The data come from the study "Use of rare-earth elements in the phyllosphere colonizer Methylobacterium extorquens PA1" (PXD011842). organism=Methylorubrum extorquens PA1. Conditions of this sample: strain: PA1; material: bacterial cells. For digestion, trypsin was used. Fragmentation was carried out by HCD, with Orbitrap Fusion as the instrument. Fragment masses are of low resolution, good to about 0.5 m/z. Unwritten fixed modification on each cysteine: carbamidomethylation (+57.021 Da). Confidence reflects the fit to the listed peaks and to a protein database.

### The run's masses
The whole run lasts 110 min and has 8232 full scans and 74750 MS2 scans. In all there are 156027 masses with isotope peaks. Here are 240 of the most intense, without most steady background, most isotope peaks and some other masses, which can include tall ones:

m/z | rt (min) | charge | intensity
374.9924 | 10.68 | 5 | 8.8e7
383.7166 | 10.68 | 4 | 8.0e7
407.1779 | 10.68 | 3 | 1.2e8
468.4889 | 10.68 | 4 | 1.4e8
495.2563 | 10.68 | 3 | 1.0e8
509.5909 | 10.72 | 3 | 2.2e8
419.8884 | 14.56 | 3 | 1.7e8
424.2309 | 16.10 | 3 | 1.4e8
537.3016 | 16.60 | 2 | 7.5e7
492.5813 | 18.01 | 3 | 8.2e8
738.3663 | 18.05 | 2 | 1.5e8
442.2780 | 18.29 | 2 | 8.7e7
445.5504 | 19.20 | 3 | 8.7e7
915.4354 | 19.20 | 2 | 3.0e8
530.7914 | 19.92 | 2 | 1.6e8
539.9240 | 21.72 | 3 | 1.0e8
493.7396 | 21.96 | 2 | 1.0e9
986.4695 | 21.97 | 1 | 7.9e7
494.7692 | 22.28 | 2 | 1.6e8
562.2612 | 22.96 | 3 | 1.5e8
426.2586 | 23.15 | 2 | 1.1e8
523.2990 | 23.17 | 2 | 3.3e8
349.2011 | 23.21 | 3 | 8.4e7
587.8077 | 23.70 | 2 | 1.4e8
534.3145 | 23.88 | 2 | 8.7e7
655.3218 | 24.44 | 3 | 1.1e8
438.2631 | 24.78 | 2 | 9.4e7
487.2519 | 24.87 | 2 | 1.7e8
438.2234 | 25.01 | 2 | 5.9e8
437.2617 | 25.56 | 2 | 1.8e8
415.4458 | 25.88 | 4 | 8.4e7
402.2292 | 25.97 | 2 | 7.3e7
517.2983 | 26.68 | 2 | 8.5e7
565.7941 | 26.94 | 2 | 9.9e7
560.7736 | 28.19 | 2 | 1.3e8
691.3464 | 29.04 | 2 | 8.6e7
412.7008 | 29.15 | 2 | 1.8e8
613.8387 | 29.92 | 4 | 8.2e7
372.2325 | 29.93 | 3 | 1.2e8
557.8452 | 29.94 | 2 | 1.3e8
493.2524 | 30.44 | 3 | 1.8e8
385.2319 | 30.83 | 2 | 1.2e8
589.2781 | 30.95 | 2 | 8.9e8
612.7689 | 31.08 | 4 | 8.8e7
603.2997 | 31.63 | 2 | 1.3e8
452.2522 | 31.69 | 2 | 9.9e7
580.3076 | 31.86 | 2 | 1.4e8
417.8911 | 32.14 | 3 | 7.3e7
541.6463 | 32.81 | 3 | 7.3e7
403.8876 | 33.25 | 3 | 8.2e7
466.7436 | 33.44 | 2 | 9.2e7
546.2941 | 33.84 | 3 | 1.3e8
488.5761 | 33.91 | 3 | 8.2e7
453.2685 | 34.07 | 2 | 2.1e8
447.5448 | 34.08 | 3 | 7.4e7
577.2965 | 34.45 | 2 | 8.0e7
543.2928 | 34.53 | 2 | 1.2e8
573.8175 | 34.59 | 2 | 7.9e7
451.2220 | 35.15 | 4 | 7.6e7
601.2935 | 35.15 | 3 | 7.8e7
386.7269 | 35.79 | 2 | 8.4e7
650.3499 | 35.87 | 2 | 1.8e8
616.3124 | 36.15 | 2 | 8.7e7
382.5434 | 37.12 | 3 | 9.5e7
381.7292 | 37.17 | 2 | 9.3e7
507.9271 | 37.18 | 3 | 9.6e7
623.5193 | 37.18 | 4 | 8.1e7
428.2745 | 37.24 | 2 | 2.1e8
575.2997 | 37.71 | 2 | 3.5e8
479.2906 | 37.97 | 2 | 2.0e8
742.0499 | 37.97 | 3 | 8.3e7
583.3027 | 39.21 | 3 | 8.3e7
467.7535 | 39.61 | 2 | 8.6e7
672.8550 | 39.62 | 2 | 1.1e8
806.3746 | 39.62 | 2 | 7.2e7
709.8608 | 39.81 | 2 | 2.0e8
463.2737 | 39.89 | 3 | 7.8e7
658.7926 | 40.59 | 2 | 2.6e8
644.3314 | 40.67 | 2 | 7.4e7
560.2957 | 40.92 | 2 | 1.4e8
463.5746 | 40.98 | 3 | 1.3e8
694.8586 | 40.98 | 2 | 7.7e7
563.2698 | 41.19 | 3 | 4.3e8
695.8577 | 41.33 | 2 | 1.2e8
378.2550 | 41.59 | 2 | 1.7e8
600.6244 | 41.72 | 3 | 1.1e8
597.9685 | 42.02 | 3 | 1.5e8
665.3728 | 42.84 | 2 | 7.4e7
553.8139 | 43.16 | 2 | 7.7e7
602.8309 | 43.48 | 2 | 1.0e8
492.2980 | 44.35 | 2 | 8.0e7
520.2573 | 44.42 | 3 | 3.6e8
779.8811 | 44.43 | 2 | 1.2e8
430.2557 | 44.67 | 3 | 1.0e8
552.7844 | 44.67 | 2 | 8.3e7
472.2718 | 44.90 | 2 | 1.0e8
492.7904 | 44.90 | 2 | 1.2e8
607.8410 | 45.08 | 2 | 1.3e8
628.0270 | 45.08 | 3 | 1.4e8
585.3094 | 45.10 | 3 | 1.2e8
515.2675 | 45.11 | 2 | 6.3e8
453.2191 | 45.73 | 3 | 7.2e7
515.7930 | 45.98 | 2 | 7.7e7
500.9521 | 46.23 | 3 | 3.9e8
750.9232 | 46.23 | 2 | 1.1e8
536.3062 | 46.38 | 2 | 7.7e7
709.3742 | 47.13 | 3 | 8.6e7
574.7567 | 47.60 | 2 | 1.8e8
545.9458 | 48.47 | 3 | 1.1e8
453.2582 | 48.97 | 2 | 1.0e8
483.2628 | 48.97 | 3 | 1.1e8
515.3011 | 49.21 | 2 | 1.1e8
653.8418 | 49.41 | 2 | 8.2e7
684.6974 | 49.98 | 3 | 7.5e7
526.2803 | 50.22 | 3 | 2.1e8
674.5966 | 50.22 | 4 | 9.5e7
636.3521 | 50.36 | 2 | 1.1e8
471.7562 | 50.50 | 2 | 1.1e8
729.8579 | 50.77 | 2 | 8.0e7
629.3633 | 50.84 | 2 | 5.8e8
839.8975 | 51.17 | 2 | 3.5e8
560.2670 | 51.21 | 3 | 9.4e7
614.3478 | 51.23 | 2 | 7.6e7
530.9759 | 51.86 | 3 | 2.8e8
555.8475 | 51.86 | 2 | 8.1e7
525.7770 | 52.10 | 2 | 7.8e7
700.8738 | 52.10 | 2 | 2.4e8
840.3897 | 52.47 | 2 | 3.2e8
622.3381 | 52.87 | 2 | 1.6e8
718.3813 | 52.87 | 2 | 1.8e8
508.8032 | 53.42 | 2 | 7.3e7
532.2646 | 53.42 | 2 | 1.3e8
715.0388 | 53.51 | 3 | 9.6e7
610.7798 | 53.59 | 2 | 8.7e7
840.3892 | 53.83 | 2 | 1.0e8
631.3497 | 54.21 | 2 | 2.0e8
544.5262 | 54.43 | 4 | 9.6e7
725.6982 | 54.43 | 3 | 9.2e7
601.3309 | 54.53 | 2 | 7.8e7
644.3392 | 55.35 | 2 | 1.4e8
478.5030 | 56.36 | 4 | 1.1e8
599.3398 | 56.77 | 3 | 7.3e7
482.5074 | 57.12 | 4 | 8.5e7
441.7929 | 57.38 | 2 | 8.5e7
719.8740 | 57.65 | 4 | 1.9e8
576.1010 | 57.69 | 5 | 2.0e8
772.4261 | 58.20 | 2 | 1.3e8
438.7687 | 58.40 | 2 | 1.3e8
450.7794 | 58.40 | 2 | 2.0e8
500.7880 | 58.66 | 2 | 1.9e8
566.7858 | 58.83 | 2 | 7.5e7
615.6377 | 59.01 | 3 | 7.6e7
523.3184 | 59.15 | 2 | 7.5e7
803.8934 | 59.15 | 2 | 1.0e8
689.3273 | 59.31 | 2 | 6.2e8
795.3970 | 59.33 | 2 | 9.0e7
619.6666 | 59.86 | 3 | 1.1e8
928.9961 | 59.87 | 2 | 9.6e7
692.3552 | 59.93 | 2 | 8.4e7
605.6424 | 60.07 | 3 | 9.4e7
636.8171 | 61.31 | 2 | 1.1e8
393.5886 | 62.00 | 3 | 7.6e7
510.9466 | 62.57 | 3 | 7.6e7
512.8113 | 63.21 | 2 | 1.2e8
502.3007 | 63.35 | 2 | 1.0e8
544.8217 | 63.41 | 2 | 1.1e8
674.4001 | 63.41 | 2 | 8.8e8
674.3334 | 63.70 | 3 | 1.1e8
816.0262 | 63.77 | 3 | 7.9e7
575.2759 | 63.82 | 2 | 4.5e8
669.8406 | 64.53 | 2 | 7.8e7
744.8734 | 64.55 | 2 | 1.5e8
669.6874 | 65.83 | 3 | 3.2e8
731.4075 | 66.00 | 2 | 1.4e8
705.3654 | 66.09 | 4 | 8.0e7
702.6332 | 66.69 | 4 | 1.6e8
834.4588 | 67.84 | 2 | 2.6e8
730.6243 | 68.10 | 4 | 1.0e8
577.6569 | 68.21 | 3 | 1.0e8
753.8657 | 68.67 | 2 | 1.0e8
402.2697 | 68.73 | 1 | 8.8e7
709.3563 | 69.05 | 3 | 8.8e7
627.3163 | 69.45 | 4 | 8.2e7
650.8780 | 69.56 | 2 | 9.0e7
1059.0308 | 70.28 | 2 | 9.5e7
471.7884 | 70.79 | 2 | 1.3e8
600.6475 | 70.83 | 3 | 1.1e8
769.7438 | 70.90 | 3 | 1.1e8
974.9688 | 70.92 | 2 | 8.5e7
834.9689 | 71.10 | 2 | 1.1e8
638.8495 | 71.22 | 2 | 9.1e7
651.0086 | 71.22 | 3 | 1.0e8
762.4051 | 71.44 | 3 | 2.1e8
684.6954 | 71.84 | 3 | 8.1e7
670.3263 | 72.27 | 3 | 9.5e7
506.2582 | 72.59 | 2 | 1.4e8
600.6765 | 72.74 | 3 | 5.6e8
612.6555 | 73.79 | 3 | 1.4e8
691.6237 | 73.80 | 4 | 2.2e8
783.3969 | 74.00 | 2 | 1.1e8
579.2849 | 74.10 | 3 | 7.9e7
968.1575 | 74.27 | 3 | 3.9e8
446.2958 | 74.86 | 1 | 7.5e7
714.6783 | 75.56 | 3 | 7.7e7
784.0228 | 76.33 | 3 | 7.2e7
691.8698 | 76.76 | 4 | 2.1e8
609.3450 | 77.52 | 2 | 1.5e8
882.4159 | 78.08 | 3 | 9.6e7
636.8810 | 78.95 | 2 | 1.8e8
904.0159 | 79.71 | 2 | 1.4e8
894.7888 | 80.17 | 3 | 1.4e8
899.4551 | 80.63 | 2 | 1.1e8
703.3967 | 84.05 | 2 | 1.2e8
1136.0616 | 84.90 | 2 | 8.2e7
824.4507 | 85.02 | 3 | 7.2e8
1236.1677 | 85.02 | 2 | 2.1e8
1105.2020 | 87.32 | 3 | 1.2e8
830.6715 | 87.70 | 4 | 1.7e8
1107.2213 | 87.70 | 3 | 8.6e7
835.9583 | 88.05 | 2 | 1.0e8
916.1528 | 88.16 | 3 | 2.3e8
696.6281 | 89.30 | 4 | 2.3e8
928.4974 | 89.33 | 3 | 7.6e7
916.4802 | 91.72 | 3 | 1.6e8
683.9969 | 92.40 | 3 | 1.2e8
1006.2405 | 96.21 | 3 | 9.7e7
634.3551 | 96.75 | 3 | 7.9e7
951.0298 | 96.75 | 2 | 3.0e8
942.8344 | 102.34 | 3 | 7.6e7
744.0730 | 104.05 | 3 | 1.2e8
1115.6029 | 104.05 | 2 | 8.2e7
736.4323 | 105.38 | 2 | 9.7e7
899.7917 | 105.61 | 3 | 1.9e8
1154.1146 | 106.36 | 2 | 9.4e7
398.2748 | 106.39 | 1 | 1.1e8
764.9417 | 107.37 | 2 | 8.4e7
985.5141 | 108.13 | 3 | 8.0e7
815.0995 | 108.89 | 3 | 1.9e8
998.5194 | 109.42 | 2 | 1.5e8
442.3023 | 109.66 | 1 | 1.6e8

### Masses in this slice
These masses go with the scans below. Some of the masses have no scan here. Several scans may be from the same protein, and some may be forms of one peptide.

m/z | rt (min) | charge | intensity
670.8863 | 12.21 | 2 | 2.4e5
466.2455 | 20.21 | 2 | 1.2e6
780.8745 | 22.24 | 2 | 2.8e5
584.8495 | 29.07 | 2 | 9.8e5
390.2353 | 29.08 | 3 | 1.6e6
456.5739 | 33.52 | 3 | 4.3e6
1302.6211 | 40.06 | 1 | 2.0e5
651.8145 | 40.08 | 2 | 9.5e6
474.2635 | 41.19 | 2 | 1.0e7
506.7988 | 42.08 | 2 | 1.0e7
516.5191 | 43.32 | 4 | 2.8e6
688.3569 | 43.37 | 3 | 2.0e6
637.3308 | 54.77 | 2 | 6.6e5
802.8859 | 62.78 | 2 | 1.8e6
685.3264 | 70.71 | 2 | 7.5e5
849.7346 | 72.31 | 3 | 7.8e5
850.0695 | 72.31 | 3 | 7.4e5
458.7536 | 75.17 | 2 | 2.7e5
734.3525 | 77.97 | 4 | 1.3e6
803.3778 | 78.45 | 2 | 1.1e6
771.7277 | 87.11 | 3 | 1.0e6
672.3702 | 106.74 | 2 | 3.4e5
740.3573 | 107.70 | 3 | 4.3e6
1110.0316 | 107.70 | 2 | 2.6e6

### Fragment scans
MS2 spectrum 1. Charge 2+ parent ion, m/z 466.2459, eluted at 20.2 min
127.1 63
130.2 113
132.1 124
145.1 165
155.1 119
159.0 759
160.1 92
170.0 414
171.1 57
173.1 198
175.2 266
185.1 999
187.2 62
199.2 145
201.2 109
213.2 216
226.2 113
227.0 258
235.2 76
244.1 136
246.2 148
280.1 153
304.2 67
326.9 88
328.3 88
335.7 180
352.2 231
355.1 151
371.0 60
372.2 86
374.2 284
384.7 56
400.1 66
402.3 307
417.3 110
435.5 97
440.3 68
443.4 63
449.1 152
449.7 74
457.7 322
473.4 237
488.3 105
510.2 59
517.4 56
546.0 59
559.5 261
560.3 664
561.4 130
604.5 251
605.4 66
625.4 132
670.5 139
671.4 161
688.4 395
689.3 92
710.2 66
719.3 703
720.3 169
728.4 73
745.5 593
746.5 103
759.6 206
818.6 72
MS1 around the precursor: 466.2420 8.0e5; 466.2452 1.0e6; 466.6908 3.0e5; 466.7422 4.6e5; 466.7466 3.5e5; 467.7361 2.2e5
Proposed sequence: ATAEAALER
Certainty: 98%
Source protein: histidine kinase (KEC54_22770, A0AAX3WCC5, Methylorubrum extorquens)
Fragment annotation: a2 145.1 | b2-H2O 155.1 | b2 173.1 | y1 175.2 | b3-H2O 226.2 | b3 244.1 | y2 304.2 | b4-H2O 355.1 | y3 417.3 | precursor-H2O^2 457.7 | y4 488.3 | y5 559.5 | y6-NH3 671.4 | y6 688.4 | y6+i 689.3 | y7 759.6

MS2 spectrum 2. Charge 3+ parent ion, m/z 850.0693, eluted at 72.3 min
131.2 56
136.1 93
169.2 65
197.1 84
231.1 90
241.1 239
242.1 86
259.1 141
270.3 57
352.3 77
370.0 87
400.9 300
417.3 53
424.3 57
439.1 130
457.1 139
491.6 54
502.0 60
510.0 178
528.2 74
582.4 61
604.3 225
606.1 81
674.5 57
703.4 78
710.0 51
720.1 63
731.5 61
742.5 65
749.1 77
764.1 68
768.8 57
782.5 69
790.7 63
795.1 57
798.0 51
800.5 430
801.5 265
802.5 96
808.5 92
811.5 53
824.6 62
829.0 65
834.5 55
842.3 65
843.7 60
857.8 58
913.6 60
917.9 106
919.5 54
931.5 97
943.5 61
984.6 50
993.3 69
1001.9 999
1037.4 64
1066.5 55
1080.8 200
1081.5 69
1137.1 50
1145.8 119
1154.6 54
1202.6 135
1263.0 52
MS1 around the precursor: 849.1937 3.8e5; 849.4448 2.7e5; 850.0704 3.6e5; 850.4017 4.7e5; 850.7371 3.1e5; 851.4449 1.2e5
Proposed sequence: EEESAPAFEHYDASALPVLTGEGK with an M+1 precursor
Certainty: 99%
Source protein: Pirin family protein (KEC54_00735, A0AAX3WF45, Methylorubrum extorquens)
Fragment annotation: imm Y 136.1 | a2 231.1 | b2-H2O 241.1 | b2 259.1 | y7^2 352.3 | b3-H2O 370.0 | y8^2 400.9 | b4-H2O 457.1 | b5-H2O 528.2 | y6 604.3 | y17-H2O^3 606.1 | y8 800.5 | y8+i 801.5 | y9 913.6 | y17^2 917.9 | y10 984.6 | y19^2 1001.9 | y21^2 1080.8

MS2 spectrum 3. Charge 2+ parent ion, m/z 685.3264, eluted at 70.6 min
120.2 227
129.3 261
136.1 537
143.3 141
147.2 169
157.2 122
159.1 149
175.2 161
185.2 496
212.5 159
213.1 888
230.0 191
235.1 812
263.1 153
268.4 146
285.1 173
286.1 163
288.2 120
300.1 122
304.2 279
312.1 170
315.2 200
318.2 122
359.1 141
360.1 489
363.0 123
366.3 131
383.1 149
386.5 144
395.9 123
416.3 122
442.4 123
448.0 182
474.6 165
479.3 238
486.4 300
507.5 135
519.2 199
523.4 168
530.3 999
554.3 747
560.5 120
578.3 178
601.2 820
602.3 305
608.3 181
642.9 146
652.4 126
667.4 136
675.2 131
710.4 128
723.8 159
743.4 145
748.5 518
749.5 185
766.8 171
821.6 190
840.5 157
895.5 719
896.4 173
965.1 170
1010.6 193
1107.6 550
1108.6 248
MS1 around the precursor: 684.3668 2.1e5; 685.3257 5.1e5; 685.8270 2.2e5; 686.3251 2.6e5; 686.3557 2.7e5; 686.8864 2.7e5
Proposed sequence: YVPDFFAPEER
Certainty: 99%
Source protein: histidine kinase (KEC54_22770, A0AAX3WCC5, Methylorubrum extorquens)
Fragment annotation: imm F 120.2 | y1-H2O 157.2 | y1 175.2 | a2 235.1 | b2 263.1 | y2 304.2 | b3 360.1 | y3-NH3 416.3 | y4 530.3 | y9^2 554.3 | y5 601.2 | y5+i 602.3 | y6 748.5 | y6+i 749.5 | b7 840.5 | y7 895.5 | y7+i 896.4 | y8 1010.6 | y9 1107.6 | y9+i 1108.6

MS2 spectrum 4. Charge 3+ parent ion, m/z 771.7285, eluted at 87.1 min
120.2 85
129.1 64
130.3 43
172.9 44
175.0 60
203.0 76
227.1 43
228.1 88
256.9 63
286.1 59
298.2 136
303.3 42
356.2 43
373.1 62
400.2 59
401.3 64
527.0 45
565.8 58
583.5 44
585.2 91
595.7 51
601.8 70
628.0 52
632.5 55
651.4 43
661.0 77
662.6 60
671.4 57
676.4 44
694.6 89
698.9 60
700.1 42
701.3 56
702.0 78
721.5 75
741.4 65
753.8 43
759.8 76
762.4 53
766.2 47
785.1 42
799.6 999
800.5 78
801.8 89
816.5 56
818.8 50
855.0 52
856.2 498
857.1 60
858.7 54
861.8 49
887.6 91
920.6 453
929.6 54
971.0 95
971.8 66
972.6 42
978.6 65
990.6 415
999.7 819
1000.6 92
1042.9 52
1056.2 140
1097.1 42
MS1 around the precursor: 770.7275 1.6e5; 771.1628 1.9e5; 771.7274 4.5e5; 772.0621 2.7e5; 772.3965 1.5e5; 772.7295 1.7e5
Proposed sequence: DSLGTELPIRPGELNWMTAGR
Certainty: 99%
Source protein: Pirin family protein (KEC54_00735, A0AAX3WF45, Methylorubrum extorquens)
Fragment annotation: b2 203.0 | b3-H2O 298.2 | y3 303.3 | b4 373.1 | b6-H2O 585.2 | y12^2 694.6 | y6 721.5 | y14^2 799.6 | y15^2 856.2 | y16^2 920.6 | y17^2 971.0 | y18-H2O^2 990.6 | y18^2 999.7 | y19^2 1056.2

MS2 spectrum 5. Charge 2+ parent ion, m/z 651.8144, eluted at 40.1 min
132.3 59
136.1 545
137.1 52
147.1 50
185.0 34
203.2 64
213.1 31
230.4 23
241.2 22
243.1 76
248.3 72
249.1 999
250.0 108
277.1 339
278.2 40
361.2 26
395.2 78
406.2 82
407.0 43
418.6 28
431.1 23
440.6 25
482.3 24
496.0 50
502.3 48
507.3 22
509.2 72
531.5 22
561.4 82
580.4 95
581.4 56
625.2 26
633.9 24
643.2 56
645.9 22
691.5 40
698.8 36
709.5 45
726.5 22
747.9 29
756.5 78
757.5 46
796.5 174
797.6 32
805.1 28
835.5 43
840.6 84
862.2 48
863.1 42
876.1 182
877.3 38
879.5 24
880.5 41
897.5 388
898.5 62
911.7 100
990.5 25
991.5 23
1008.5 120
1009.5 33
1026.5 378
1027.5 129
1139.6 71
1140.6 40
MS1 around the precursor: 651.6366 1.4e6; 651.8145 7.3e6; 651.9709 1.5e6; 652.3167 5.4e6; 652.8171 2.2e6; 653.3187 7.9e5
Proposed sequence: YLETSEANFTK
Certainty: 99%
Source protein: Enoyl-[acyl-carrier-protein] reductase [NADH] (Mchl_4661, B7KQ42, Methylorubrum extorquens)
Fragment annotation: y1 147.1 | y2 248.3 | a2 249.1 | b2 277.1 | y3 395.2 | b3 406.2 | b4 507.3 | y4 509.2 | y10-H2O^2 561.4 | y5 580.4 | y6-H2O 691.5 | y6 709.5 | y7 796.5 | y7+i 797.6 | y8-H2O 879.5 | y8 897.5 | y8+i 898.5 | y9-H2O 1008.5 | y9 1026.5 | y9+i 1027.5

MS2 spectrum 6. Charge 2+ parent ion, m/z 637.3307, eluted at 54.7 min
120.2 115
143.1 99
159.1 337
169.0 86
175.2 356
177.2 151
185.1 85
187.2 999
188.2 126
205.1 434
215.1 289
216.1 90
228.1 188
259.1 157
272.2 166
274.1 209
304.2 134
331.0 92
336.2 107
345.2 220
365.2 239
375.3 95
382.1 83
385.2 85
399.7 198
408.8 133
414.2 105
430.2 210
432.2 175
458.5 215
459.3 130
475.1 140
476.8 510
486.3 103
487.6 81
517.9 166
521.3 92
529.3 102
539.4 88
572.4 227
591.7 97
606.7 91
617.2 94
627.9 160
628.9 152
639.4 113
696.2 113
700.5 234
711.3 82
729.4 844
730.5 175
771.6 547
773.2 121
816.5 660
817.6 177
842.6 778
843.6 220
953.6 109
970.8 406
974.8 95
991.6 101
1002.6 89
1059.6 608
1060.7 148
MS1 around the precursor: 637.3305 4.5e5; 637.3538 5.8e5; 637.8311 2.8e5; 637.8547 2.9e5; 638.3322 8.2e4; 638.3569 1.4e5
Proposed sequence: TLGWSPAETVGR
Certainty: 99%
Source protein: histidine kinase (KEC54_22770, A0AAX3WCC5, Methylorubrum extorquens)
Fragment annotation: imm W 159.1 | y1 175.2 | a2 187.2 | b2 215.1 | b3 272.2 | y8^2 408.8 | y4 432.2 | y7 729.4 | y7+i 730.5 | y8 816.5 | y8+i 817.6 | b8 842.6 | b8+i 843.6 | y9 1002.6 | y10 1059.6 | y10+i 1060.7

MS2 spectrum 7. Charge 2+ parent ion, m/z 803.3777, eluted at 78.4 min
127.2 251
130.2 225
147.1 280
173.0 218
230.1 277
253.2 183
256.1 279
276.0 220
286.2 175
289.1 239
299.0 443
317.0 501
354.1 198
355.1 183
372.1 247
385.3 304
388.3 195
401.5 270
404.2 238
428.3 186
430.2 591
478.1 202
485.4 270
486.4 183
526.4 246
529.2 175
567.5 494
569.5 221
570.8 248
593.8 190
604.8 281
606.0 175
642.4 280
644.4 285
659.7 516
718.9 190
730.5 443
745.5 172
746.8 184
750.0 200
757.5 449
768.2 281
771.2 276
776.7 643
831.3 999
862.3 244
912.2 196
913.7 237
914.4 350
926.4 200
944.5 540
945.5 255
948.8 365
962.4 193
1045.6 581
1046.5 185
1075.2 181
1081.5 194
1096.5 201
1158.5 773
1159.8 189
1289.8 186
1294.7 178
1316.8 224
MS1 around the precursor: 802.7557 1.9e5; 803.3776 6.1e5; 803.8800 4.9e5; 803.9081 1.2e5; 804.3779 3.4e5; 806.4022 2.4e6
Proposed sequence: N[Deamidated]GGSMLTLTYYGAEK
Certainty: 98%
Source protein: Enoyl-[acyl-carrier-protein] reductase [NADH] (Mchl_4661, B7KQ42, Methylorubrum extorquens)
Fragment annotation: y1 147.1 | b2 173.0 | b3 230.1 | y2 276.0 | a4 289.1 | b4-H2O 299.0 | b4 317.0 | y4 404.2 | b5-H2O 430.2 | y5 567.5 | b7-H2O 644.4 | y6 730.5 | y7 831.3 | y8-H2O 926.4 | y8 944.5 | y8+i 945.5 | y9 1045.6 | y9+i 1046.5 | y10 1158.5 | y11 1289.8

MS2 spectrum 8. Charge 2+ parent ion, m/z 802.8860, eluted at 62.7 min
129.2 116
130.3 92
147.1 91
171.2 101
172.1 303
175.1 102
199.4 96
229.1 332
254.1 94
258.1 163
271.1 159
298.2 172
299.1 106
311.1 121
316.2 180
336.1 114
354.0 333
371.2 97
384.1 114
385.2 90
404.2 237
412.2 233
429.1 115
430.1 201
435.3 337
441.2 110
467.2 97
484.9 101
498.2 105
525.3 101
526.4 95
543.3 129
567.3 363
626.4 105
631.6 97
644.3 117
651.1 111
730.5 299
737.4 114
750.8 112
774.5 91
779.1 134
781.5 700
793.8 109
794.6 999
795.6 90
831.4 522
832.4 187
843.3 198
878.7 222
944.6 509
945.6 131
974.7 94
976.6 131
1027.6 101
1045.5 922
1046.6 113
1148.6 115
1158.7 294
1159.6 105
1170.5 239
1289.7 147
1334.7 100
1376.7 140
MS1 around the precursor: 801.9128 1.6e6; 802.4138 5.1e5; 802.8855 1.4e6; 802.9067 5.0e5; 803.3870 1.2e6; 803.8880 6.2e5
Compared with scan 7, this peptide measures about 0.98 Da lighter. Shared peaks include scan 7's y4, y5, y6, y7, y8, y9, y10 and y11.
Proposed sequence: NGGSMLTLTYYGAEK
Certainty: 99%
Source protein: Enoyl-[acyl-carrier-protein] reductase [NADH] (Mchl_4661, B7KQ42, Methylorubrum extorquens)
Fragment annotation: y1-H2O 129.2 | y1 147.1 | b2 172.1 | b3 229.1 | b4-H2O 298.2 | b4 316.2 | y4 404.2 | b5-H2O 429.1 | b6-NH3 543.3 | y5 567.3 | b7-NH3 644.3 | y6 730.5 | b8 774.5 | precursor-H2O^2 793.8 | y7 831.4 | y7+i 832.4 | y8 944.6 | y8+i 945.6 | y9 1045.5 | y9+i 1046.6 | y10 1158.7 | y10+i 1159.6 | y11 1289.7 | y12 1376.7

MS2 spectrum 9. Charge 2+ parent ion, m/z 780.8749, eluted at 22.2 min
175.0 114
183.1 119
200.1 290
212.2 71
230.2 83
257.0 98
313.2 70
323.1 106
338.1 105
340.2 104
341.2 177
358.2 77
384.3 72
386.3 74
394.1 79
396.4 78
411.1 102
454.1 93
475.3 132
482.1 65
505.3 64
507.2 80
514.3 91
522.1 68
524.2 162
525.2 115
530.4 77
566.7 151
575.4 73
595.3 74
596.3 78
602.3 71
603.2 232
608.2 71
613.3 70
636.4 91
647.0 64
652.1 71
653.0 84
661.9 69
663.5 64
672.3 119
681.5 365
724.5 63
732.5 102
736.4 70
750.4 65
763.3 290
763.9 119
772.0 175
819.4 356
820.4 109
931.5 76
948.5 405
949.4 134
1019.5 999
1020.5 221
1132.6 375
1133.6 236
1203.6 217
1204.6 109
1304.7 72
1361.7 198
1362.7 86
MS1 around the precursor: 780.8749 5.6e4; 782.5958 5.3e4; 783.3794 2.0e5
Proposed sequence: AQGTALAESEQHYR
Certainty: 99%
Source protein: histidine kinase (KEC54_22770, A0AAX3WCC5, Methylorubrum extorquens)
Fragment annotation: y1 175.0 | b2-NH3 183.1 | b2 200.1 | b3 257.0 | y2 338.1 | b4-H2O 340.2 | b4-NH3 341.2 | b4 358.2 | b5-H2O 411.1 | y3 475.3 | a6 514.3 | b6-H2O 524.2 | y9^2 566.7 | b7-H2O 595.3 | b7-NH3 596.3 | y10^2 602.3 | y4 603.2 | b7 613.3 | y11^2 653.0 | y12^2 681.5 | b8-H2O 724.5 | y5 732.5 | y13-H2O^2 736.4 | precursor-H2O^2 772.0 | y6 819.4 | y6+i 820.4 | y7-NH3 931.5 | y7 948.5 | y7+i 949.4 | y8 1019.5 | y8+i 1020.5 | y9 1132.6 | y9+i 1133.6 | y10 1203.6 | y10+i 1204.6 | y11 1304.7 | y12 1361.7 | y12+i 1362.7

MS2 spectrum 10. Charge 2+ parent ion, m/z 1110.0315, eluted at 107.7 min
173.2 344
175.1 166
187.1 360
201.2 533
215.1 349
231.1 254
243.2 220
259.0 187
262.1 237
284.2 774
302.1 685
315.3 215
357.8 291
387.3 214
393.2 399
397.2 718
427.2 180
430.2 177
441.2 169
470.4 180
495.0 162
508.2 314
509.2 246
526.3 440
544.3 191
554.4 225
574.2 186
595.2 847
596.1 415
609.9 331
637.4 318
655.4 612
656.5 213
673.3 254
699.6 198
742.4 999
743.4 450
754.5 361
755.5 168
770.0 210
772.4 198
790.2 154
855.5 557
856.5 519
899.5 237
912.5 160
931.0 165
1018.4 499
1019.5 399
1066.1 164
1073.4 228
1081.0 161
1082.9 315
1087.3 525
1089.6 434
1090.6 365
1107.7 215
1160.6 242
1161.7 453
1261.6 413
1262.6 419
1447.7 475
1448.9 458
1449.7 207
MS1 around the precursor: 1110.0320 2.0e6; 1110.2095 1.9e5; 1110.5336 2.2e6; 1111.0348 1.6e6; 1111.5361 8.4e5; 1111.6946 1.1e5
Proposed sequence: TVTIEEVGETAAYLFSDMSR
Certainty: 99%
Source protein: Enoyl-[acyl-carrier-protein] reductase [NADH] (Mchl_4661, B7KQ42, Methylorubrum extorquens)
Fragment annotation: a2 173.2 | y1 175.1 | b2 201.2 | y2 262.1 | b3-H2O 284.2 | b3 302.1 | a4 387.3 | y3 393.2 | b4-H2O 397.2 | y4 508.2 | b5-H2O 526.3 | b5 544.3 | y5 595.2 | y5+i 596.1 | b6-H2O 655.4 | b6-H2O+i 656.5 | b6 673.3 | y6 742.4 | y6+i 743.4 | b7-H2O 754.5 | b7-H2O+i 755.5 | b7 772.4 | y7 855.5 | y8 1018.4 | y8+i 1019.5 | y9 1089.6 | y9+i 1090.6 | y10 1160.6 | y11 1261.6 | y13 1447.7 | y13+i 1448.9

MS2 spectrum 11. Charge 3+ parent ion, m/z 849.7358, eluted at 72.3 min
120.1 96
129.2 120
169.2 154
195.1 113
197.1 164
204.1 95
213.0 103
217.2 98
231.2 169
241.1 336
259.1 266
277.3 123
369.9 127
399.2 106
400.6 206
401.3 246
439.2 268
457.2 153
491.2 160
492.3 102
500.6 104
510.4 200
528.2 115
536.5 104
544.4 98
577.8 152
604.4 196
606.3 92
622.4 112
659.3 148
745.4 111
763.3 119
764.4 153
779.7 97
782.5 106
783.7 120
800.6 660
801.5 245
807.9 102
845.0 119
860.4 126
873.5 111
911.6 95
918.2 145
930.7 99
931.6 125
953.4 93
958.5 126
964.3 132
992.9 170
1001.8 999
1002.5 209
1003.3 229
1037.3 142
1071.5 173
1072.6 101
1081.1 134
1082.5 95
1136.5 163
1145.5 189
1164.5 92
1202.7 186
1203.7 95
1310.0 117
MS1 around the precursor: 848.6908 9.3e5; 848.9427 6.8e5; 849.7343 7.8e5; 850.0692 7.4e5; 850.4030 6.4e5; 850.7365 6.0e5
Proposed sequence: EEESAPAFEHYDASALPVLTGEGK
Certainty: 99%
Source protein: Pirin family protein (KEC54_00735, A0AAX3WF45, Methylorubrum extorquens)
Fragment annotation: imm F 120.1 | y2 204.1 | a2 231.2 | b2-H2O 241.1 | b2 259.1 | b4-H2O or y9^2 457.2 | y5 491.2 | b5-H2O 528.2 | y11^2 536.5 | y6 604.4 | y15^2 779.7 | b14^2 or y8-H2O 782.5 | y8 800.6 | y8+i 801.5 | y18^2 953.4 | y19^2 1001.8 | y20^2 1037.3 | y11 1071.5 | y11+i 1072.6 | y22^2 1145.5

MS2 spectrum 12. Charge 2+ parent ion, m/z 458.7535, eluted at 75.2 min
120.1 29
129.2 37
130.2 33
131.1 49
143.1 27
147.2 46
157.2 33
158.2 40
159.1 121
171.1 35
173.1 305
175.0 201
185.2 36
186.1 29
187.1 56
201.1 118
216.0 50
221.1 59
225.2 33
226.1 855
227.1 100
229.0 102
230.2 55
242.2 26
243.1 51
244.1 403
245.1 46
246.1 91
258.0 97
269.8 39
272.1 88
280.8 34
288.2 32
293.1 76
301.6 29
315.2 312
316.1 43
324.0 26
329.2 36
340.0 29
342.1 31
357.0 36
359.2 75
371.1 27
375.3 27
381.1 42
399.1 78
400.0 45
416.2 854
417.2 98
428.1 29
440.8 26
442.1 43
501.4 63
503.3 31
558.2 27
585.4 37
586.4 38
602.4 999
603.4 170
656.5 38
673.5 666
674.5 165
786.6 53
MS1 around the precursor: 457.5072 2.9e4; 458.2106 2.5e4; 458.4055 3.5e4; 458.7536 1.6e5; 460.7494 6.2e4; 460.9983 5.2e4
Proposed sequence: [Carbamyl]-SIAWGIAR
Certainty: 90%
Source protein: Enoyl-[acyl-carrier-protein] reductase [NADH] (Mchl_4661, B7KQ42, Methylorubrum extorquens)
Fragment annotation: b1 131.1 | imm W 159.1 | y1 175.0 | a2 216.0 | b2-H2O 226.1 | y2-NH3 229.0 | b2 244.1 | y2 246.1 | b3 315.2 | y3 359.2 | y4 416.2 | y4+i 417.2 | b5 558.2 | y5 602.4 | y5+i 603.4 | y6 673.5 | y6+i 674.5 | y7 786.6

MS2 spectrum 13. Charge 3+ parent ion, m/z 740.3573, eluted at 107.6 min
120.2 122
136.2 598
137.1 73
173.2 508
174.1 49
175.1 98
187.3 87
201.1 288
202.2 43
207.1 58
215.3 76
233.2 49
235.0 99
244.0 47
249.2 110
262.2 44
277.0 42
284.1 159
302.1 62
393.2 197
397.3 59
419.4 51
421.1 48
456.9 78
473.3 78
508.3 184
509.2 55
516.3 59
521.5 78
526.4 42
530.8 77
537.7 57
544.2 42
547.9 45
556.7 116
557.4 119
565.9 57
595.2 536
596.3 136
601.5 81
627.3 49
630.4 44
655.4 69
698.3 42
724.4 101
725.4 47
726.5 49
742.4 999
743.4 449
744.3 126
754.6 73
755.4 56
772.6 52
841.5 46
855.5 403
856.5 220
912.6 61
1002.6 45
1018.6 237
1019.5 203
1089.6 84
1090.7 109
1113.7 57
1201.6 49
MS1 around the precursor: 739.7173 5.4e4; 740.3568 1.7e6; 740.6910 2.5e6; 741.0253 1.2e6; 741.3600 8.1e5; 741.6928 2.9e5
The same neutral mass as scan 10, in a different charge state and at about the same time. The peaks in common include that scan's y2, y3, y4, y5, y6, y7, y8 and y9.
Proposed sequence: TVTIEEVGETAAYLFSDMSR
Certainty: 99%
Source protein: Enoyl-[acyl-carrier-protein] reductase [NADH] (Mchl_4661, B7KQ42, Methylorubrum extorquens)
Fragment annotation: imm F 120.2 | imm Y 136.2 | a2 173.2 | y1 175.1 | b2 201.1 | y2 262.2 | b3-H2O 284.1 | y3 393.2 | b4-H2O 397.3 | y4 508.3 | y4+i 509.2 | a5 516.3 | b10-H2O^2 521.5 | b5-H2O 526.4 | b5 544.2 | b11^2 565.9 | y5 595.2 | y5+i 596.3 | b12^2 601.5 | b6-H2O 655.4 | y13^2 or y6-H2O 724.4 | y6 742.4 | y6+i 743.4 | b7 772.6 | y7 855.5 | y8 1018.6 | y9 1089.6 | b12 1201.6

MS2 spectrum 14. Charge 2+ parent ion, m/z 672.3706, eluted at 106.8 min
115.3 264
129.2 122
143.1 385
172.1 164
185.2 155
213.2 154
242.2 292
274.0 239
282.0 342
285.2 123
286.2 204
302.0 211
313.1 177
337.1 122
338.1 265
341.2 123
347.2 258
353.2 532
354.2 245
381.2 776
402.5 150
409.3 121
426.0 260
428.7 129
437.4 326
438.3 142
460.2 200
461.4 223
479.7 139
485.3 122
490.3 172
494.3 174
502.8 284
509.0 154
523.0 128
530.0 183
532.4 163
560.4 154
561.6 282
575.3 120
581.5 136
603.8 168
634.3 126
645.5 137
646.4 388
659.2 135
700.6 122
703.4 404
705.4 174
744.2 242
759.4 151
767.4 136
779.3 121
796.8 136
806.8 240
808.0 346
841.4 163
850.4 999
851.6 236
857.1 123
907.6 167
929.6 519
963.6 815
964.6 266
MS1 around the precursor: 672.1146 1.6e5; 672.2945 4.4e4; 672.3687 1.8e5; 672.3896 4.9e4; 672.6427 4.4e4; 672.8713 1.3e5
Proposed sequence: [Gln->pyro-Glu]-QVAVLFQDITAR
Certainty: 99%
Source protein: histidine kinase (KEC54_22770, A0AAX3WCC5, Methylorubrum extorquens)
Fragment annotation: b3 282.0 | y3 347.2 | a4 353.2 | b4 381.2 | y4 460.2 | b5 494.3 | y5 575.3 | y6 703.4 | y7 850.4 | y7+i 851.6 | y8 963.6 | y8+i 964.6

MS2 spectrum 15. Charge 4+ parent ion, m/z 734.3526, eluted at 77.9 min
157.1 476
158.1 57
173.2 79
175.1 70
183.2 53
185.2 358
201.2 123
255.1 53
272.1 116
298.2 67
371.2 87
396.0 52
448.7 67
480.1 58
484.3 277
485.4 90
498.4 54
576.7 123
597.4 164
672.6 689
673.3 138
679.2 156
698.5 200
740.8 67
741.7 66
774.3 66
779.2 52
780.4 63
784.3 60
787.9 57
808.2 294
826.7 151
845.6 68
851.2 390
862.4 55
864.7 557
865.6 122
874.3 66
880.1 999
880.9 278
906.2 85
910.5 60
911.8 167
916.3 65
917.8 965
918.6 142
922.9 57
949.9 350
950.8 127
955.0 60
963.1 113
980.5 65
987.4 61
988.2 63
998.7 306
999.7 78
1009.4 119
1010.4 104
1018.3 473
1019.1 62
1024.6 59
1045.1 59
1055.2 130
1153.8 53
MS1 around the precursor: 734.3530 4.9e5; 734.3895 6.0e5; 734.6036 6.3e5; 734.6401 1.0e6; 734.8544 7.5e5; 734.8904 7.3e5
Proposed sequence: SWHSADDPIPGDHFSCDAIQTLIVPR
Certainty: 99%
Source protein: Pirin family protein (KEC54_00735, A0AAX3WF45, Methylorubrum extorquens)
Fragment annotation: y1-H2O 157.1 | y1 175.1 | y2 272.1 | y3 371.2 | b8^2 448.7 | y4 484.3 | y4+i 485.4 | b4 498.4 | y5 597.4 | y6 698.5 | y7 826.7 | y25^3 949.9 | b17^2 963.1 | b18^2 998.7 | b9 1009.4 | b19^2 1055.2

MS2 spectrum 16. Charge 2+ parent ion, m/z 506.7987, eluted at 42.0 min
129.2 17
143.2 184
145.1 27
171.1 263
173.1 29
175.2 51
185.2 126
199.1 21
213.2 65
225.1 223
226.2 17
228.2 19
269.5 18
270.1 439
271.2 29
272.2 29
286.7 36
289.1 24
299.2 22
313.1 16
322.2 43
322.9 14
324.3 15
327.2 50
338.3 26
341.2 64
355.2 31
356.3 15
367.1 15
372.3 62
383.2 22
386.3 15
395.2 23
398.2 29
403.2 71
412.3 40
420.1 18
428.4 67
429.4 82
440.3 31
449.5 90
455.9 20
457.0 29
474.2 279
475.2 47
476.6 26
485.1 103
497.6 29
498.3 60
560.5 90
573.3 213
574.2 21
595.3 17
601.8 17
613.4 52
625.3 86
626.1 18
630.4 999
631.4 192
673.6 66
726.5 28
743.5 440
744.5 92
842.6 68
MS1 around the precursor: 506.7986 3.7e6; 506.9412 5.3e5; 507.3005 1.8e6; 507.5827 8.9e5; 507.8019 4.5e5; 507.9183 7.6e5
Proposed sequence: GLVLGVANNR
Certainty: 99%
Source protein: Enoyl-[acyl-carrier-protein] reductase [NADH] (Mchl_4661, B7KQ42, Methylorubrum extorquens)
Fragment annotation: a2 143.2 | b2 171.1 | y1 175.2 | b3 270.1 | y2 289.1 | a4 355.2 | y7^2 372.3 | b4 383.2 | y3 403.2 | a5 412.3 | b5 440.3 | y4 474.2 | y4+i 475.2 | y5 573.3 | y5+i 574.2 | y6-NH3 613.4 | y6 630.4 | y6+i 631.4 | y7 743.5 | y7+i 744.5 | y8 842.6

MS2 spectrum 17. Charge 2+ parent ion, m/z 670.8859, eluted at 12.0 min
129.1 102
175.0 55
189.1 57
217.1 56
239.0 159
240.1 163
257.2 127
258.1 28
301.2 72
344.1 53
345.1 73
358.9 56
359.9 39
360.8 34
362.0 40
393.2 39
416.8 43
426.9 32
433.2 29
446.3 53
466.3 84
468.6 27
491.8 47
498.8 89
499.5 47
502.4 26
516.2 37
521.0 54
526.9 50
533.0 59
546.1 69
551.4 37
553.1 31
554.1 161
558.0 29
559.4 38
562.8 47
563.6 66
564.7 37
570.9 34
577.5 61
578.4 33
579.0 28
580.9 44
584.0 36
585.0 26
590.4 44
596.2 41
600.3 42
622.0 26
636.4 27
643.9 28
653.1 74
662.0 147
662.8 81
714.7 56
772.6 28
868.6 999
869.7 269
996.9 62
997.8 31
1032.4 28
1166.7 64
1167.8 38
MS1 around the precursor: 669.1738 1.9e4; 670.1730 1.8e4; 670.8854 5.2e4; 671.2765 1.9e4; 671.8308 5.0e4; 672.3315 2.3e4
Proposed sequence: SEQKPGGLLAGKR
Certainty: 99%
Source protein: Enoyl-[acyl-carrier-protein] reductase [NADH] (Mchl_4661, B7KQ42, Methylorubrum extorquens)
Fragment annotation: y1 175.0 | a2 189.1 | b2 217.1 | b3 345.1 | y10^2 498.8 | b5-NH3 553.1 | precursor-H2O^2 662.0 | y9 868.6 | y9+i 869.7 | b12 1166.7 | b12+i 1167.8

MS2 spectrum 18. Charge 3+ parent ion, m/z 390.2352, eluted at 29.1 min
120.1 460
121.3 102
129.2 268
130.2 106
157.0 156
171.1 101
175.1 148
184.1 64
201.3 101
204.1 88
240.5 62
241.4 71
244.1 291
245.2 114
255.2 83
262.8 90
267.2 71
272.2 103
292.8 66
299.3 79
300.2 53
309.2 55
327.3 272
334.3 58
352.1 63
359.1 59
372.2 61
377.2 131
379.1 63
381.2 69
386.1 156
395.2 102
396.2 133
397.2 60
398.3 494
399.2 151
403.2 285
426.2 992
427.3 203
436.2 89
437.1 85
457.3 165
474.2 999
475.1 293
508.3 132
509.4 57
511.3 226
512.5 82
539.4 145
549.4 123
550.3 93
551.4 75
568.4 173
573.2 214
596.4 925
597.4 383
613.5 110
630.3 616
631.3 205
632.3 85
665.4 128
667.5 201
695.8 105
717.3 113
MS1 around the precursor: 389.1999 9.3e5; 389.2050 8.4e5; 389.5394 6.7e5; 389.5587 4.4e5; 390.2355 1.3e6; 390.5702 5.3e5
Relative to scan 16, this peptide measures about 156.10 Da heavier. Recurring here: that scan's y1, y3, y4, y5, y6 and y7^2. Shifted by that mass: that scan's b2 to 327.3 (b3 here), b3 to 426.2 (b4 here), b4 to 539.4 (b5 here), b5 to 596.4 (b6 here).
Proposed sequence: RGLVLGVANNR
Certainty: 99%
Source protein: Enoyl-[acyl-carrier-protein] reductase [NADH] (Mchl_4661, B7KQ42, Methylorubrum extorquens)
Fragment annotation: y1 175.1 | y2-NH3 272.2 | a3 299.3 | b3-H2O 309.2 | b3 327.3 | y7^2 372.2 | a4 398.3 | y3 403.2 | b4 426.2 | b4+i 427.3 | y4 474.2 | y4+i 475.1 | b5 539.4 | y5 573.2 | b6 596.4 | b6+i 597.4 | y6 630.3 | y6+i 631.3

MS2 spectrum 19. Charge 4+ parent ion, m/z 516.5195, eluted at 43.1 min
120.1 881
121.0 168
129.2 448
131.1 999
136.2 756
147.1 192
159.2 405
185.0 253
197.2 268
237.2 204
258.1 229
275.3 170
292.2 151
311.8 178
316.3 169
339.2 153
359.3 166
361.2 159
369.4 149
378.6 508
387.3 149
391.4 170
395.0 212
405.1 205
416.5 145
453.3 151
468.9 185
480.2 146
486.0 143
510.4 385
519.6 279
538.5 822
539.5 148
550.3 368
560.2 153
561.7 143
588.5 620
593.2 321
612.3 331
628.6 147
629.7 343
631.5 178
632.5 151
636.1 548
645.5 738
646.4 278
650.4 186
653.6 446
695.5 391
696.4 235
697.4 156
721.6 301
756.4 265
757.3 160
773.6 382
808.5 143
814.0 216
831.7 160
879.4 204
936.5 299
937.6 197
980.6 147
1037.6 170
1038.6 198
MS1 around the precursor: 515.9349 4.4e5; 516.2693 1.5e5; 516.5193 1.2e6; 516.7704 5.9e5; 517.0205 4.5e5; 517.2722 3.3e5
Proposed sequence: SAAAHGAELAFTYQGEALKK
Certainty: 99%
Source protein: Enoyl-[acyl-carrier-protein] reductase [NADH] (Mchl_4661, B7KQ42, Methylorubrum extorquens)
Fragment annotation: imm F 120.1 | y1-H2O 129.2 | a2 131.1 | imm Y 136.2 | y1 147.1 | b2 159.2 | y2 275.3 | y7^2 387.3 | b9^2 405.1 | y8^2 468.9 | y9^2 519.6 | y5 588.5 | y10^2 593.2 | y17^3 612.3 | y11^2 628.6 | y18^3 636.1 | y6 645.5 | y6+i 646.4 | b8 695.5 | y7 773.6 | b9 808.5 | y8 936.5 | y8+i 937.6 | y9 1037.6

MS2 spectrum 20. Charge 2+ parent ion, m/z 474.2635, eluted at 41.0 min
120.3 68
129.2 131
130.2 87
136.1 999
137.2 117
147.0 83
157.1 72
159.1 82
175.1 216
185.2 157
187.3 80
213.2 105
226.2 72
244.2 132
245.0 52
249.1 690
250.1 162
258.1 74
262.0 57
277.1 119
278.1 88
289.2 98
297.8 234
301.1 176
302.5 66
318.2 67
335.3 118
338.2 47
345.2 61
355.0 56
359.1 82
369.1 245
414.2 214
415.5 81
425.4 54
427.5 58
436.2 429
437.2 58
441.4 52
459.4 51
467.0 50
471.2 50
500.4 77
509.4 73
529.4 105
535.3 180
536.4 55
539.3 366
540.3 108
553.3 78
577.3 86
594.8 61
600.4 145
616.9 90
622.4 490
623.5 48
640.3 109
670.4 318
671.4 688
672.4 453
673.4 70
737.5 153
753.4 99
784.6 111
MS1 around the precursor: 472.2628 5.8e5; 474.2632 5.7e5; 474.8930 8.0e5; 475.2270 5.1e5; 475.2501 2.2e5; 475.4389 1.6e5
Proposed sequence: YLAADLGPK
Certainty: 99%
Source protein: Enoyl-[acyl-carrier-protein] reductase [NADH] (Mchl_4661, B7KQ42, Methylorubrum extorquens)
Fragment annotation: y1-H2O 129.2 | y2-H2O 226.2 | y2 244.2 | a2 249.1 | b2 277.1 | y3 or y6^2 301.1 | y5 529.4 | y6 600.4 | y7 671.4 | y8 784.6

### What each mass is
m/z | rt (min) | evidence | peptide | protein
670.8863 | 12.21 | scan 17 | SEQKPGGLLAGKR | Enoyl-[acyl-carrier-protein] reductase [NADH] (B7KQ42)
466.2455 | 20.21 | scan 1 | ATAEAALER | histidine kinase (A0AAX3WCC5)
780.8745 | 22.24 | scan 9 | AQGTALAESEQHYR | histidine kinase (A0AAX3WCC5)
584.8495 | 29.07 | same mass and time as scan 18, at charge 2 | RGLVLGVANNR | Enoyl-[acyl-carrier-protein] reductase [NADH] (B7KQ42)
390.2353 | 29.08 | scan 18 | RGLVLGVANNR | Enoyl-[acyl-carrier-protein] reductase [NADH] (B7KQ42)
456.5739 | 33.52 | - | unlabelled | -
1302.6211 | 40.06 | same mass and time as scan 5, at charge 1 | YLETSEANFTK | Enoyl-[acyl-carrier-protein] reductase [NADH] (B7KQ42)
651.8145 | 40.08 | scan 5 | YLETSEANFTK | Enoyl-[acyl-carrier-protein] reductase [NADH] (B7KQ42)
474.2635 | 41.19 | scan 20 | YLAADLGPK | Enoyl-[acyl-carrier-protein] reductase [NADH] (B7KQ42)
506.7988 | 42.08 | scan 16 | GLVLGVANNR | Enoyl-[acyl-carrier-protein] reductase [NADH] (B7KQ42)
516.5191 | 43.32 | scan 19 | SAAAHGAELAFTYQGEALKK | Enoyl-[acyl-carrier-protein] reductase [NADH] (B7KQ42)
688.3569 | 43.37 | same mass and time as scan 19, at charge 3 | SAAAHGAELAFTYQGEALKK | Enoyl-[acyl-carrier-protein] reductase [NADH] (B7KQ42)
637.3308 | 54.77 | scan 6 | TLGWSPAETVGR | histidine kinase (A0AAX3WCC5)
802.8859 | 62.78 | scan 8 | NGGSMLTLTYYGAEK | Enoyl-[acyl-carrier-protein] reductase [NADH] (B7KQ42)
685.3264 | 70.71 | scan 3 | YVPDFFAPEER | histidine kinase (A0AAX3WCC5)
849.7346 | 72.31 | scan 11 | EEESAPAFEHYDASALPVLTGEGK | Pirin family protein (A0AAX3WF45)
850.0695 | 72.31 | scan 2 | EEESAPAFEHYDASALPVLTGEGK with an M+1 precursor | Pirin family protein (A0AAX3WF45)
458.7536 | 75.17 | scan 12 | [Carbamyl]-SIAWGIAR | Enoyl-[acyl-carrier-protein] reductase [NADH] (B7KQ42)
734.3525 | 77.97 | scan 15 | SWHSADDPIPGDHFSCDAIQTLIVPR | Pirin family protein (A0AAX3WF45)
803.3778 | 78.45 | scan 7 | N[Deamidated]GGSMLTLTYYGAEK | Enoyl-[acyl-carrier-protein] reductase [NADH] (B7KQ42)
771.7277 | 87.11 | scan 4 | DSLGTELPIRPGELNWMTAGR | Pirin family protein (A0AAX3WF45)
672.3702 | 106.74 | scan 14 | [Gln->pyro-Glu]-QVAVLFQDITAR | histidine kinase (A0AAX3WCC5)
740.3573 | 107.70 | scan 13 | TVTIEEVGETAAYLFSDMSR | Enoyl-[acyl-carrier-protein] reductase [NADH] (B7KQ42)
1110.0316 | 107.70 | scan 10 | TVTIEEVGETAAYLFSDMSR | Enoyl-[acyl-carrier-protein] reductase [NADH] (B7KQ42)

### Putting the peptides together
- Scans 1, 3, 6, 9 and 14: 5 peptides of histidine kinase (KEC54_22770, A0AAX3WCC5, Methylorubrum extorquens). These scans cover residues 139-152, 253-264 and 319-350 of its 783 residues.
- Scans 2, 4, 11 and 15: 3 peptides of Pirin family protein (KEC54_00735, A0AAX3WF45, Methylorubrum extorquens). These scans cover residues 2-27, 93-113 and 145-168 of its 312 residues.
- Scans 5, 7, 8, 10, 12, 13, 16, 17, 18, 19 and 20: 9 peptides of Enoyl-[acyl-carrier-protein] reductase [NADH] (Mchl_4661, B7KQ42, Methylorubrum extorquens). These scans cover residues 2-52, 111-121, 143-157, 178-186 and 225-244 of its 275 residues.